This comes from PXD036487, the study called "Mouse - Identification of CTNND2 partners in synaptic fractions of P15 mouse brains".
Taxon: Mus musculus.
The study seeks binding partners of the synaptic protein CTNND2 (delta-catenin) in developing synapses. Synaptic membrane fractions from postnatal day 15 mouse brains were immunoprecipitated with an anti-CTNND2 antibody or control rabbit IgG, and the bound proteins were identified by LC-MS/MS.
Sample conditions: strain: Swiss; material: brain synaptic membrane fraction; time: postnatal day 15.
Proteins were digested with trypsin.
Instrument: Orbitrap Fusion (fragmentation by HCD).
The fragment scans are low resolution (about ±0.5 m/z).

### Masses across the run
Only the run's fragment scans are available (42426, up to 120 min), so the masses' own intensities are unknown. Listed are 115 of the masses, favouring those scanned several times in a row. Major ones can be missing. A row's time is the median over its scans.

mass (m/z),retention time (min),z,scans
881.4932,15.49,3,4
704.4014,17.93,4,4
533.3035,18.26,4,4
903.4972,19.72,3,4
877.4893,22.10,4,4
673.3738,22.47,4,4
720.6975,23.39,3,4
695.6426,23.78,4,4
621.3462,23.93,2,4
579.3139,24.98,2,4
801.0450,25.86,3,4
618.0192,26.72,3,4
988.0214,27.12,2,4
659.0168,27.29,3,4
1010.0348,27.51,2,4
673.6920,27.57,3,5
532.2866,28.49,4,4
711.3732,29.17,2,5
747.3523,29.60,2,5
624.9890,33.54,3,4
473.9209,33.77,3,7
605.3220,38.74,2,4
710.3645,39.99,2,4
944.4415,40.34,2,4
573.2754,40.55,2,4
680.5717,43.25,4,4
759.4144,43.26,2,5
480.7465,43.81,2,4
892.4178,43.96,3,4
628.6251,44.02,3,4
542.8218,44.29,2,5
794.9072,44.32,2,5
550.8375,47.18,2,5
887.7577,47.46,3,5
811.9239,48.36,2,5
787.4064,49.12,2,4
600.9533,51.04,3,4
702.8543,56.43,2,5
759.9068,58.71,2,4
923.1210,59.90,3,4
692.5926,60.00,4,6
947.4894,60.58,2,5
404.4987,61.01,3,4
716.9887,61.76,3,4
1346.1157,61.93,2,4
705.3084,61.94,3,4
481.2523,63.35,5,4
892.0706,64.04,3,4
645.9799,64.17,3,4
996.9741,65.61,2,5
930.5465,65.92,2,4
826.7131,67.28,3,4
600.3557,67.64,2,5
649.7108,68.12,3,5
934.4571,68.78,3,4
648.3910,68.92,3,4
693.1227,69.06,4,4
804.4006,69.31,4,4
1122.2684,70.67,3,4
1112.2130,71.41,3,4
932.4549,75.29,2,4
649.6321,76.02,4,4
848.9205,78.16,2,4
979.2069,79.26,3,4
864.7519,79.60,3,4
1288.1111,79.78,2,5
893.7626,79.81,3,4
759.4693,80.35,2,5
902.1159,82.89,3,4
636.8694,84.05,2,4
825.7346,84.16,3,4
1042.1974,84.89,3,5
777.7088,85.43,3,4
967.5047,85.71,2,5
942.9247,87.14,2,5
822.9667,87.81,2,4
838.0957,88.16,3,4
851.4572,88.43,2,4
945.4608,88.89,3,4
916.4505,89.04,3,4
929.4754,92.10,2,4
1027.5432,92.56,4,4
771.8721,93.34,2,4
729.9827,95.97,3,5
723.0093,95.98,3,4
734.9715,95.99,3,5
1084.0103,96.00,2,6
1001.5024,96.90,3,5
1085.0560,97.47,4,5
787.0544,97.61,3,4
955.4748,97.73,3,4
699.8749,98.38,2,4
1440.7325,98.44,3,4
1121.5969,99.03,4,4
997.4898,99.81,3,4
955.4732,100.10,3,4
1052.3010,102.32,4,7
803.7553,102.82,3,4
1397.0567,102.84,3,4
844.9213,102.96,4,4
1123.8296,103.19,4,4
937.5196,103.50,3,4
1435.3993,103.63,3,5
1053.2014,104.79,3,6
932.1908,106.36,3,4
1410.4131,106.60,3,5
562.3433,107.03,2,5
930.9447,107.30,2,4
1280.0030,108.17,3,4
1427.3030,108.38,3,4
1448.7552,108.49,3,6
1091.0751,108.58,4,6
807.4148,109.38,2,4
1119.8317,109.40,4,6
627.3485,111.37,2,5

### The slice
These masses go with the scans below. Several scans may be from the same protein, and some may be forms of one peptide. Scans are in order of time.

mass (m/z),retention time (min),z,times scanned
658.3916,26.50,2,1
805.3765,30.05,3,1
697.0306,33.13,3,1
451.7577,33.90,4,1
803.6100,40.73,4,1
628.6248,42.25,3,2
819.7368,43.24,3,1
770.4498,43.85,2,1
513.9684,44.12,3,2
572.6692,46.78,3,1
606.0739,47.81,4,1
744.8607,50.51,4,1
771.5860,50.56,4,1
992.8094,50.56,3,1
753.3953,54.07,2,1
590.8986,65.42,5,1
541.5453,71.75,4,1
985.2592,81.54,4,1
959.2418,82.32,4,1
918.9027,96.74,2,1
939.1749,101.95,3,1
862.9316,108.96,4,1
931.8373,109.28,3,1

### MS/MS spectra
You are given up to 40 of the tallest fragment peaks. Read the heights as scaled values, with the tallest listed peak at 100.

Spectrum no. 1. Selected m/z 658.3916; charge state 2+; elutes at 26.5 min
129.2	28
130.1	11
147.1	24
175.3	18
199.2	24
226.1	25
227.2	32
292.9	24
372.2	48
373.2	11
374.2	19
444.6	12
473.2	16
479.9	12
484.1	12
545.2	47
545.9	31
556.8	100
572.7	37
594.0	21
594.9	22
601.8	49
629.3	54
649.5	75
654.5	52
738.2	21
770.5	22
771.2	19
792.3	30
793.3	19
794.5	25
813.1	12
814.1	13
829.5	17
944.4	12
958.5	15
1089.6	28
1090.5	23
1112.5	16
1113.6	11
Candidates, best first:
- ILMEVEKVRAK (prob. 0.99)
Peak annotations: y1 (147.1); a2 (199.2); b2 (227.2); y3 (374.2); y4 (473.2); y8++ (479.9); y9++ (545.2); y10++ (601.8); prec-H2O++ (649.5); y7 (829.5); y8 (958.5); y9 (1089.6); y9 13C (1090.5)

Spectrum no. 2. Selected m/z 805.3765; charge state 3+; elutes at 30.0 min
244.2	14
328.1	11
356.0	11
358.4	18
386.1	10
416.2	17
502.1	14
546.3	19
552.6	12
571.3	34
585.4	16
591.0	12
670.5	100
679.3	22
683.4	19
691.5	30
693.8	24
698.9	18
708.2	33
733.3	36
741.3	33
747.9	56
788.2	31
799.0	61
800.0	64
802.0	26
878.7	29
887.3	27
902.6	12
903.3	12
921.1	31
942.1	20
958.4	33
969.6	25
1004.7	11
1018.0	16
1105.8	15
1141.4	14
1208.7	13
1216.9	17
Candidates, best first:
- RAQGGDGVLDATGEEANTNAENPK (prob. 0.90)
Peak annotations: y2 (244.2); a3 (328.1); b3 (356.0); y3 (358.4); b12++ (571.3); b6 (585.4); b13-H2O++ (591.0); b8 (741.3); y8 or y17++ (887.3); y9 (958.4); b10 (969.6); b12 (1141.4)

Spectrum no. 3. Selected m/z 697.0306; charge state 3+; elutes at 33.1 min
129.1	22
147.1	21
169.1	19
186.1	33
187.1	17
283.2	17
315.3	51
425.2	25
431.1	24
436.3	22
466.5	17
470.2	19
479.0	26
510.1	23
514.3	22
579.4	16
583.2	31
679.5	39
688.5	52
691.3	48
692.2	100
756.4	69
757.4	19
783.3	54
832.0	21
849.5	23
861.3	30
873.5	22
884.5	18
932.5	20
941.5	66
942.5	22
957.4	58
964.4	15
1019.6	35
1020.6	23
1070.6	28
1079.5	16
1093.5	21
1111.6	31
Candidates, best first:
- RLAETQEEISAEVSAKAEK (prob. 0.90)
Peak annotations: a1 or y1-H2O (129.1); y1 (147.1); y9++ (466.5); b4 (470.2); y10++ (510.1); b10++ (579.4); b12++ (679.5); prec-H2O+++ (691.3); y8 (861.3); y9 (932.5); b8 (957.4); y10 (1019.6); y10 13C (1020.6); b9 (1070.6)

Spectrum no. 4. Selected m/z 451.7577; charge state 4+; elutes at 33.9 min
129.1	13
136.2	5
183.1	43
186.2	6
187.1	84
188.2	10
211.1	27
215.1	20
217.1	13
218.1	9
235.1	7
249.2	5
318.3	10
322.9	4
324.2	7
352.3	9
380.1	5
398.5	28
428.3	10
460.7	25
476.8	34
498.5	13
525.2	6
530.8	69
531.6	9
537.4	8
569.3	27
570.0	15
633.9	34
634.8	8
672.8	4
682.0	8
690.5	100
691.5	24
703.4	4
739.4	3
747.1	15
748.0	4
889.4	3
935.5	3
Candidates, best first:
- TLPILEGKPPERPSNR (prob. 0.95)
Peak annotations: a2 (187.1); b2 (215.1); y8+++ (318.3); y7++ (428.3); y12+++ (460.7); y8++ (476.8); y13+++ (498.5); y14+++ (530.8); y10++ (569.3); y11++ (633.9); y12++ (690.5); y13++ (747.1); y8-NH3 (935.5)

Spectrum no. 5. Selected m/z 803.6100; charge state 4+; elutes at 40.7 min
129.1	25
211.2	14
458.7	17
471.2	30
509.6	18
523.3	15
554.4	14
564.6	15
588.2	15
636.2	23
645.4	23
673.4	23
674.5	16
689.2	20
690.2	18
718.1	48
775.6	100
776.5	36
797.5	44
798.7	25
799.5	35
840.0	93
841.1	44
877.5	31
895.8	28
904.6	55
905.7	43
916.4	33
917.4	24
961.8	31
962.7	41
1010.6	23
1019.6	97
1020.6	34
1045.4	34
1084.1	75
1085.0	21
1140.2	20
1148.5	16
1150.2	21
Candidates, best first:
- KSGPTSDNEEEDDEEDGSYLHPSLFASKK (prob. 0.99)
Peak annotations: y1-H2O (129.1); b9++ (458.7); b5 (471.2); b10++ (523.3); y10++ (564.6); b11++ (588.2); b12++ or a7 (645.4); b7 (673.4); y13++ (718.1); y14++ (775.6); y15++ (840.0); y8 (877.5); y16++ (904.6); b9 (916.4); b9 13C (917.4); b18++ or y17++ (961.8); y18-H2O++ (1010.6); y18++ (1019.6); b10 (1045.4); y19++ (1084.1); y20++ (1148.5)

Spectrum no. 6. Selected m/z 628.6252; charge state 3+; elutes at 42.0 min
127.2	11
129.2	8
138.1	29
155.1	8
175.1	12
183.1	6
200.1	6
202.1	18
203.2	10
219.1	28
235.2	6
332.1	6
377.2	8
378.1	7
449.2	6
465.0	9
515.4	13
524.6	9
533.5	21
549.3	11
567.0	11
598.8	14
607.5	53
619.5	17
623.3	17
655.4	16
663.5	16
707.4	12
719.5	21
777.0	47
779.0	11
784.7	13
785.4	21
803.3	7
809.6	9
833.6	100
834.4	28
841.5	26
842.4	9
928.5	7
Candidates, best first:
- AM[+15.9949]LDQLMGTSRDGDTTR (prob. 0.99)
Peak annotations: y1 (175.1); b2 (219.1); b3 (332.1); y3 (377.2); y10++ (533.5); y5 (549.3); y11++ (598.8); y12++ (655.4); y13++ (719.5); y14++ (777.0); y7-NH3 (803.3); y15++ (833.6)

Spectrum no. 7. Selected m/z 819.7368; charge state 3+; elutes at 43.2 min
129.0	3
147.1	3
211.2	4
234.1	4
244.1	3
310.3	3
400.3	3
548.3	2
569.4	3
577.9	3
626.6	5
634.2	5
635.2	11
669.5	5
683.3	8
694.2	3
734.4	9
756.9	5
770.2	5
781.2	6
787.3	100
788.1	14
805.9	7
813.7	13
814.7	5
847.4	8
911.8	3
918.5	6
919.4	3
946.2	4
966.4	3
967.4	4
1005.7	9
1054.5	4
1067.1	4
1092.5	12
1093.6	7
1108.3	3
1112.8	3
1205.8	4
Candidates, best first:
- SRGVS[+79.9663]QEKDGQISSAIVSSVQSK (prob. 0.90)
Peak annotations: y1-H2O (129.0); y1 (147.1); y2 (234.1); b2 (244.1); b4 (400.3); y5 (548.3); b11-H3PO4++ (577.9); b12-H3PO4++ (634.2); y6 (635.2); b12++ (683.3); y7 (734.4); b15-H3PO4++ (756.9); prec-H3PO4+++ (787.3); b15++ (805.9); y8 (847.4); b17++ (911.8); y9 (918.5); y9 13C (919.4); y18++ (946.2); y10 (1005.7); y11 (1092.5); y11 13C (1093.6); b21++ (1112.8); y12 (1205.8)

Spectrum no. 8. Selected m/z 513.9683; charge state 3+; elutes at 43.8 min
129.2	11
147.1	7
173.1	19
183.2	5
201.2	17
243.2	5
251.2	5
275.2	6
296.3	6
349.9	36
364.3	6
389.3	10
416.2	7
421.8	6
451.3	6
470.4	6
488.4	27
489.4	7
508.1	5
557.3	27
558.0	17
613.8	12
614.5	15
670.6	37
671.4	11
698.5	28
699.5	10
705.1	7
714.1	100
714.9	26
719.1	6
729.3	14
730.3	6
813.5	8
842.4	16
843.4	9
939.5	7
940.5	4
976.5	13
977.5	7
Candidates, best first:
- LSLLHYDPIVNKK (prob. 0.99)
Peak annotations: y1-H2O or y2-H2O++ (129.2); y1 (147.1); a2 (173.1); b2 (201.2); y2 (275.2); b3-H2O (296.3); y6++ (349.9); b6++ (364.3); y3 (389.3); b7++ (421.8); y4 (488.4); y4 13C (489.4); prec-H2O+++ (508.1); y9++ (557.3); y10++ (613.8); y11++ (670.6); y6 (698.5); y6 13C (699.5); y12++ (714.1); y7 (813.5); b7 (842.4); b7 13C (843.4); b8 (939.5); b8 13C (940.5); y8 (976.5); y8 13C (977.5)

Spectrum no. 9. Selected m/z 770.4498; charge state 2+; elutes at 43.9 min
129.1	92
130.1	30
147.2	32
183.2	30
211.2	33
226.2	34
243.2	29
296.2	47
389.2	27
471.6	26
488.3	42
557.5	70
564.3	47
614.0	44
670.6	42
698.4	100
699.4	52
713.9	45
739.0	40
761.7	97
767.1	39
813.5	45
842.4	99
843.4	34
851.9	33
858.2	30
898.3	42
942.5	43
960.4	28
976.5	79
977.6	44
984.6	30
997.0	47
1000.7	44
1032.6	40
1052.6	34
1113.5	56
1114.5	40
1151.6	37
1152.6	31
Same neutral mass as scan 8, in a different charge state and at about the same time. Recurring here: scan 8's y4, y6, y7, y8, y9++, y10++, y11++ and y12++.
Candidates, best first:
- LSLLHYDPIVNKK (prob. 0.99)
Peak annotations: y1 (147.2); b2-H2O (183.2); b3-H2O (296.2); y3 (389.2); y4 (488.3); y9++ (557.5); b5 (564.3); y10++ (614.0); y11++ (670.6); y6 (698.4); y6 13C (699.4); y12++ (713.9); prec-H2O++ (761.7); y7 (813.5); b7 (842.4); b7 13C (843.4); y8 (976.5); y8 13C (977.6); b9 (1052.6); y9 (1113.5); y9 13C (1114.5); b10 (1151.6); b10 13C (1152.6)

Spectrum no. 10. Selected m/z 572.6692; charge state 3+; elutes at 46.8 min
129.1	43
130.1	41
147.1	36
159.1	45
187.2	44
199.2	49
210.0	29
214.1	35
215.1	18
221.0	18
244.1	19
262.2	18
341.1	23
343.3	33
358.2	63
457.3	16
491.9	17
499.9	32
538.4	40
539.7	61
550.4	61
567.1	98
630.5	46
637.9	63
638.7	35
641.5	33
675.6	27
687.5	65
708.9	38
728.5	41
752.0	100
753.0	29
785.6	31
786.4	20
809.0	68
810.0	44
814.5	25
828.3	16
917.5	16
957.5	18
Candidates, best first:
- VNEVLNRLHLAVPNK (prob. 0.99)
Peak annotations: y1-H2O (129.1); y1 (147.1); b2 (214.1); y2-NH3 (244.1); y3-NH3 (341.1); b3 (343.3); y3 (358.2); y4 (457.3); b9++ (538.4); y14+++ (539.7); b11++ (630.5); y11++ (637.9); y6 (641.5); y12++ (687.5); b13++ (728.5); y13++ (752.0); b14++ (785.6); y14++ (809.0)

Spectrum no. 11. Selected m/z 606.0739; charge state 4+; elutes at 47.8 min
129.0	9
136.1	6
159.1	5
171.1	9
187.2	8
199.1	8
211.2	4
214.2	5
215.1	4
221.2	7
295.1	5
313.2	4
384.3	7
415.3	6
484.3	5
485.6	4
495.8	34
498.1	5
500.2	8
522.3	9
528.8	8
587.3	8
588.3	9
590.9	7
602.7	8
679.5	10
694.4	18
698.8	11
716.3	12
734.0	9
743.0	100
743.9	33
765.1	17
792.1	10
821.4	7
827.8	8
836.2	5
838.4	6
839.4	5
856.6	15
Candidates, best first:
- VVNVANLGAVPSSQDNVHRFAAR (prob. 0.90)
Peak annotations: y3++ (159.1); a2 (171.1); b2 (199.1); b3-H2O (295.1); b3 (313.2); y13+++ (495.8); y14+++ (528.8); y12++ (694.4); y13-H2O++ (734.0); y13++ (743.0); b9-NH3 (821.4); y7 or y16++ (856.6)

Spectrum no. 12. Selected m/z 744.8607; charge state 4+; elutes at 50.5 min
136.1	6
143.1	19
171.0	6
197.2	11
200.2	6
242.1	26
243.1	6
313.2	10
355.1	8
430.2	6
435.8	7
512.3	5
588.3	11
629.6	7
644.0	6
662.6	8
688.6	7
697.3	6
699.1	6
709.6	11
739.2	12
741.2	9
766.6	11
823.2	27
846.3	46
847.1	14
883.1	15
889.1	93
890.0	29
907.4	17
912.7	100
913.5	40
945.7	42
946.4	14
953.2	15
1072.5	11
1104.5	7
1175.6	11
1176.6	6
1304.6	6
Candidates, best first:
- AAVAQASRDMAQMNDLQAQIEESNKEK (prob. 0.99)
Peak annotations: b2 (143.1); b3 (242.1); b4 (313.2); b9++ (435.8); b6 (512.3); y10++ or y5-NH3 (588.3); y13++ (766.6); y14++ (823.2); y22+++ (846.3); y15++ (889.1); y24+++ (912.7); y25+++ (945.7); y16++ (953.2); b11 (1072.5); y9 (1104.5); y10 (1175.6); y10 13C (1176.6)

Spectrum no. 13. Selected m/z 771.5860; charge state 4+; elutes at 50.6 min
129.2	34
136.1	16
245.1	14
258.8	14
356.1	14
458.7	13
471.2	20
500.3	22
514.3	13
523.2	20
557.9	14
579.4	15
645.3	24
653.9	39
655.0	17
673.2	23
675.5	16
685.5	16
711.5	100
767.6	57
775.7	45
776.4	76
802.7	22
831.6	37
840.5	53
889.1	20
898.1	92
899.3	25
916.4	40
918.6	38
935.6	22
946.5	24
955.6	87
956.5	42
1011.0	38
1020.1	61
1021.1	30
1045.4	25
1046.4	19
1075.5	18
Against scan 5, this peptide measures about 128.10 Da lighter. Shared peaks include that scan's b5, b7, b9, b9++, b10 and b10++. Shifted by that mass, divided by the ion's charge: scan 5's y10++ to 500.3 (y9++ here), y13++ to 653.9 (y12++ here), y14++ to 711.5 (y13++ here), y15++ to 775.7 (y14++ here), y16++ to 840.5 (y15++ here).
Candidates, best first:
- KSGPTSDNEEEDDEEDGSYLHPSLFASK (prob. 0.90)
Peak annotations: y1-H2O (129.2); imm. Y (136.1); a3 (245.1); b9++ (458.7); b5 (471.2); y9++ (500.3); b10++ (523.2); b12++ or a7 (645.3); y12++ (653.9); b7 (673.2); y13++ (711.5); y14++ (775.7); b15++ or y15-H2O++ (831.6); y15++ (840.5); y16-H2O++ or b16++ (889.1); y16++ (898.1); b9 (916.4); y17-H2O++ (946.5); y17++ (955.6); y18++ (1020.1); b10 (1045.4); b10 13C (1046.4); y19-H2O++ (1075.5)

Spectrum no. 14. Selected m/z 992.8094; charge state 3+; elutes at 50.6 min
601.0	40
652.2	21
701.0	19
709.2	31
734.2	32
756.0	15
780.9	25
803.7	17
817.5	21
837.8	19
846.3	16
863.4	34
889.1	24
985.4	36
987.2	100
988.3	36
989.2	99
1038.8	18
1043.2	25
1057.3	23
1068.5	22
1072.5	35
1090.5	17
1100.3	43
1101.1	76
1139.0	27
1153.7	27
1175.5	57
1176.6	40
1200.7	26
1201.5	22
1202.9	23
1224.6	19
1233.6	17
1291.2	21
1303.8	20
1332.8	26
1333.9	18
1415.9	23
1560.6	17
Candidates, best first:
- AAVAQASRDMAQMNDLQAQIEESNKEK (prob. 0.90)
Peak annotations: b12++ (601.0); y11++ (652.2); y12++ (709.2); y6 (734.2); b15++ (780.9); b16++ (837.8); y7-NH3 or y22+++ (846.3); y7 (863.4); y15++ or y23+++ (889.1); b20++ (1057.3); b11 (1072.5); y10 (1175.5); y10 13C (1176.6); b12 (1200.7); y11 (1303.8); y23++ (1332.8); b26++ (1415.9); b15 (1560.6)

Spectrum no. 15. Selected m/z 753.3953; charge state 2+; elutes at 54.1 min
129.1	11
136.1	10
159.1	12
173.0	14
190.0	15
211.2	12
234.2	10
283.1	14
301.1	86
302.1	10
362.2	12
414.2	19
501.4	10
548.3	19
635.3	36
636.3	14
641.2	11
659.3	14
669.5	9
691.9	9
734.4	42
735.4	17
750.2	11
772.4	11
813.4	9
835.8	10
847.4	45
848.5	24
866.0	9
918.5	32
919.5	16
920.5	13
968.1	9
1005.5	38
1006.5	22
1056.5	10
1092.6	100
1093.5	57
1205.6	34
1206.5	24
Relative to scan 7, this peptide measures about 951.41 Da lighter. Shared peaks include scan 7's y5, y6, y7, y8, y9, y10, y11 and y12.
Candidates, best first:
- DGQISSAIVSSVQSK (prob. 0.99)
Peak annotations: y1-H2O (129.1); b2 (173.0); y2 (234.2); b3-H2O (283.1); b3 (301.1); y3 (362.2); b4 (414.2); b5 (501.4); y5 (548.3); y6 (635.3); y6 13C (636.3); b7-H2O (641.2); b7 (659.3); y7 (734.4); y7 13C (735.4); b8 (772.4); y8 (847.4); y8 13C (848.5); y9 (918.5); y9 13C (919.5); y10 (1005.5); y10 13C (1006.5); y11 (1092.6); y11 13C (1093.5); y12 (1205.6); y12 13C (1206.5)

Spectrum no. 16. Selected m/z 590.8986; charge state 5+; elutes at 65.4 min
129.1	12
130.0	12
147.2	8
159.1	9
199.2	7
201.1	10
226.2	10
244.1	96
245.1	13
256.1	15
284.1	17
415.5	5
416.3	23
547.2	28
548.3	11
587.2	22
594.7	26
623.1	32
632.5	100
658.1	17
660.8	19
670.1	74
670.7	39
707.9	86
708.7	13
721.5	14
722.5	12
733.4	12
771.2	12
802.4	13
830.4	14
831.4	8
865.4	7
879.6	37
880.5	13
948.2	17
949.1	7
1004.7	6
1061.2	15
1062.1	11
Candidates, best first:
- LFRDDERALAQEQGQHLIPWMGDPK (prob. 0.99)
Peak annotations: y1-H2O (129.1); y1 (147.2); imm. W (159.1); y2-H2O (226.2); y2 (244.1); y7++ (415.5); y4 (416.3); y5 (547.2); y5 13C (548.3); b10++ (594.7); b16+++ (632.5); b17+++ (670.1); b18+++ (707.9); y6 (733.4); b20+++ (802.4); y7 (830.4); y7 13C (831.4); b15++ (879.6); b16++ (948.2); b17++ (1004.7); b18++ (1061.2)

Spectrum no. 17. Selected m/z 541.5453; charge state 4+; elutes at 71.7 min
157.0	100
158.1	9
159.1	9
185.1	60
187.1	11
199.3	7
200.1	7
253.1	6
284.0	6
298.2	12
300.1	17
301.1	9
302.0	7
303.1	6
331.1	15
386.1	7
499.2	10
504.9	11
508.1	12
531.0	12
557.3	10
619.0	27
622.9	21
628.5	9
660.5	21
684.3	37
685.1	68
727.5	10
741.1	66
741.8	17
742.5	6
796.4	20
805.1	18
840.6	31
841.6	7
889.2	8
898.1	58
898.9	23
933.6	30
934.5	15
Candidates, best first:
- ALLADAQIMLDHLKNNAPSK (prob. 0.99)
Peak annotations: a2 (157.0); b2 (185.1); b3 (298.2); y3 (331.1); y5-NH3 (499.2); y9++ (504.9); y11++ (619.0); y17+++ (622.9); y18+++ (660.5); y12++ (684.3); y13++ (741.1); b8 (796.4); y14++ (805.1); y15++ (840.6); y16-H2O++ (889.2); y16++ (898.1); y17++ (933.6)

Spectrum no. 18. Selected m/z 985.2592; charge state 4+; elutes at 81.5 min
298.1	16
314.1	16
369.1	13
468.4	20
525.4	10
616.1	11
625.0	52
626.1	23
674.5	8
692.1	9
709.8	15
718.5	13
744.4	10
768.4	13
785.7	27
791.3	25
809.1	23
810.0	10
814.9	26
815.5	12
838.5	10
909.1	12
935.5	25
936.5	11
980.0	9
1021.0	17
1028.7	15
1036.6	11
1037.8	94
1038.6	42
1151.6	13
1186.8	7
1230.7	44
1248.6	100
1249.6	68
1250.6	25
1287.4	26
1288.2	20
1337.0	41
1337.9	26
Candidates, best first:
- IPQEPRPSPEGDPSPPPPPTPM[+15.9949]SALVPDTPPDTPPALK as its M+2 isotope (prob. 0.80)
Peak annotations: y3-NH3 or y6++ (314.1); b4 or y9++ (468.4); y5 (525.4); y12++ (625.0); y13++ (674.5); b14++ (744.4); y8 (838.5); y9 (935.5); y9 13C (936.5); b20-H2O++ (1028.7); y10 (1036.6); b20++ (1037.8); y11 (1151.6); y12 (1248.6); y12 13C (1249.6)

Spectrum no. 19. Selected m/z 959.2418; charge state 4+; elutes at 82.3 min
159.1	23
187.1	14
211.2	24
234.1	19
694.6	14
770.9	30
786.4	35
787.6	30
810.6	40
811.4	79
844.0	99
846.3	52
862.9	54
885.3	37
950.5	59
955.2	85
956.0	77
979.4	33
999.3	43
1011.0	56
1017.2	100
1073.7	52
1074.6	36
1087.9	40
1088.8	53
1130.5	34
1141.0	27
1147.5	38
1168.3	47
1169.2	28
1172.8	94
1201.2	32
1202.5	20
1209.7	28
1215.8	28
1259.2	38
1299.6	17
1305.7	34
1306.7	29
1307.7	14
Candidates, best first: unidentified

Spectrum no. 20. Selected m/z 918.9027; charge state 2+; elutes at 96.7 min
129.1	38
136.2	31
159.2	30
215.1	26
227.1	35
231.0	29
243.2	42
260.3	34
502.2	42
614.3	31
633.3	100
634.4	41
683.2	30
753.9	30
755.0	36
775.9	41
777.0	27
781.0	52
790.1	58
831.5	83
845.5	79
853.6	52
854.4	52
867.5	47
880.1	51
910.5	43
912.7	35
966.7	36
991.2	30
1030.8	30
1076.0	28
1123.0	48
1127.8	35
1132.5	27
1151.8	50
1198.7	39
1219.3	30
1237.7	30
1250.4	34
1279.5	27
Candidates, best first: unidentified

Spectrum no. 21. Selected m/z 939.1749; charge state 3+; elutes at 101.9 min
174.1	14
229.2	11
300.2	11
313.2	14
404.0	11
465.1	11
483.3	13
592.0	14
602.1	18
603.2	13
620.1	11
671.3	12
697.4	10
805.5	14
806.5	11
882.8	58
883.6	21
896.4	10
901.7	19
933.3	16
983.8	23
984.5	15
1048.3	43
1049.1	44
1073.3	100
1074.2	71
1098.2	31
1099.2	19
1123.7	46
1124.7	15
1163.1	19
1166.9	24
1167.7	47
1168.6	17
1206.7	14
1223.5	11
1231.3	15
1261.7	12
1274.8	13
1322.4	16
Candidates, best first:
- LGPSQSTPTGESVISITELISAMKQIK (prob. 0.90)
Peak annotations: b5-H2O (465.1); b5 (483.3); b7 (671.3); y7 (805.5); y25+++ (882.8); y26+++ or y8-NH3 (901.7); prec-H2O+++ (933.3); y20++ (1073.3); y21++ (1123.7); y22++ (1166.9); y23++ (1231.3); y11 (1261.7); y24++ (1274.8)

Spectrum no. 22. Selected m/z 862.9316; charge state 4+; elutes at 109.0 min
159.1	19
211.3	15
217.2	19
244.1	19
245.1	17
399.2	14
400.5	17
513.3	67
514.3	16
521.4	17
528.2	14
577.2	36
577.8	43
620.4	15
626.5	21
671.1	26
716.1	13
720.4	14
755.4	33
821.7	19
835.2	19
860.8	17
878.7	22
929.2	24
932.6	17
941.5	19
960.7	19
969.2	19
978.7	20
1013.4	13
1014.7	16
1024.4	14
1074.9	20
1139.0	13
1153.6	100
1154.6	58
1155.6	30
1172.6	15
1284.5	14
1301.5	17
Candidates, best first:
- NEAENLEENEEPFIAPLGLSVPSDVELPPTAK (prob. 0.90)
Peak annotations: b2 (244.1); y4-NH3 (399.2); y5 (513.3); y5 13C (514.3); y11++ (577.2); y6 (626.5); y7 (755.4); y17++ (860.8); b8 (929.2); y21++ (1074.9); y22++ (1139.0); y11 (1153.6); y11 13C (1154.6); b10 (1172.6); b11-NH3 (1284.5); b11 (1301.5)

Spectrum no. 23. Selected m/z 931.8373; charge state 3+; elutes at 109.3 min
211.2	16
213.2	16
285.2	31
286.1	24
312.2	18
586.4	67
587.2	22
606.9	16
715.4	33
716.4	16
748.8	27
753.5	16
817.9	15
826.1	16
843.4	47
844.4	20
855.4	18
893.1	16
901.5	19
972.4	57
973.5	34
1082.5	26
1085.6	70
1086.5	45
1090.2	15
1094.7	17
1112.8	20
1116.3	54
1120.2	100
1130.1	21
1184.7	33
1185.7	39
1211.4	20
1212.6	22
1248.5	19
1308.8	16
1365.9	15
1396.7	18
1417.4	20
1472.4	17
Candidates, best first:
- NGIVQTGELTVVLDGLVIEQEPVTNR (prob. 0.90)
Peak annotations: b3 (285.2); y5 (586.4); y5 13C (587.2); y6 (715.4); y6 13C (716.4); b15++ (748.8); y7 (843.4); y7 13C (844.4); b17++ (855.4); y8 (972.4); y8 13C (973.5); y9 (1085.6); y9 13C (1086.5); b11-H2O (1094.7); y10 (1184.7)

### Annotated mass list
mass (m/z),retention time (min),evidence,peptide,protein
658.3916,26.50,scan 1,ILMEVEKVRAK,Luc7l
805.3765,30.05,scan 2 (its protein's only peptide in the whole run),RAQGGDGVLDATGEEANTNAENPK,Dhx57 (rests on one peptide)
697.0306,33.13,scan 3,RLAETQEEISAEVSAKAEK,Luc7l
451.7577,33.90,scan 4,TLPILEGKPPERPSNR,Sfswap
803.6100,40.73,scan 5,KSGPTSDNEEEDDEEDGSYLHPSLFASKK,Sfswap
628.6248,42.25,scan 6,AM[+15.9949]LDQLMGTSRDGDTTR,Luc7l2
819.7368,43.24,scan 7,SRGVS[+79.9663]QEKDGQISSAIVSSVQSK,Sfswap
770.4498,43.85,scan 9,LSLLHYDPIVNKK,Mrpl33
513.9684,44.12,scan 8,LSLLHYDPIVNKK,Mrpl33
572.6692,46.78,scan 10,VNEVLNRLHLAVPNK,Gtpbp4
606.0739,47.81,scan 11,VVNVANLGAVPSSQDNVHRFAAR,Ap3b1
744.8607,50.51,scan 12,AAVAQASRDMAQMNDLQAQIEESNKEK,Myo18a
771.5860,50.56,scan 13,KSGPTSDNEEEDDEEDGSYLHPSLFASK,Sfswap
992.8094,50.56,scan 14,AAVAQASRDMAQMNDLQAQIEESNKEK,Myo18a
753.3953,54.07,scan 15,DGQISSAIVSSVQSK,Sfswap
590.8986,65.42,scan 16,LFRDDERALAQEQGQHLIPWMGDPK,Sfswap
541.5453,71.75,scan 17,ALLADAQIMLDHLKNNAPSK,Myo18a
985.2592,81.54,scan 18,IPQEPRPSPEGDPSPPPPPTPM[+15.9949]SALVPDTPPDTPPALK as its M+2 isotope (uncertain),"Map7d1, if the peptide is right"
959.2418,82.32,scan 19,unknown,-
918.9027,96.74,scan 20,unknown,-
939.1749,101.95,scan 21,LGPSQSTPTGESVISITELISAMKQIK,Letm1
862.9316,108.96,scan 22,NEAENLEENEEPFIAPLGLSVPSDVELPPTAK,Sfswap
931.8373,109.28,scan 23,NGIVQTGELTVVLDGLVIEQEPVTNR,Wwp1

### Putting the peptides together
- Scans 1 and 3: 2 peptides of Putative RNA-binding protein Luc7-like 1 (Luc7l, Q9CYI4). These scans cover residues 107-125 and 155-165 of its 371 residues.
- Scans 4, 5, 7, 13, 15, 16 and 22: 7 peptides of Splicing factor, suppressor of white-apricot homolog (Sfswap, Q3USH5). These scans cover residues 44-68, 176-207, 278-306, 726-741 and 899-921 of its 945 residues.
- Scans 12, 14 and 17: 2 peptides of Unconventional myosin-XVIIIa (Myo18a, Q9JMH9). These scans cover residues 1659-1678 and 1760-1786 of its 2050 residues.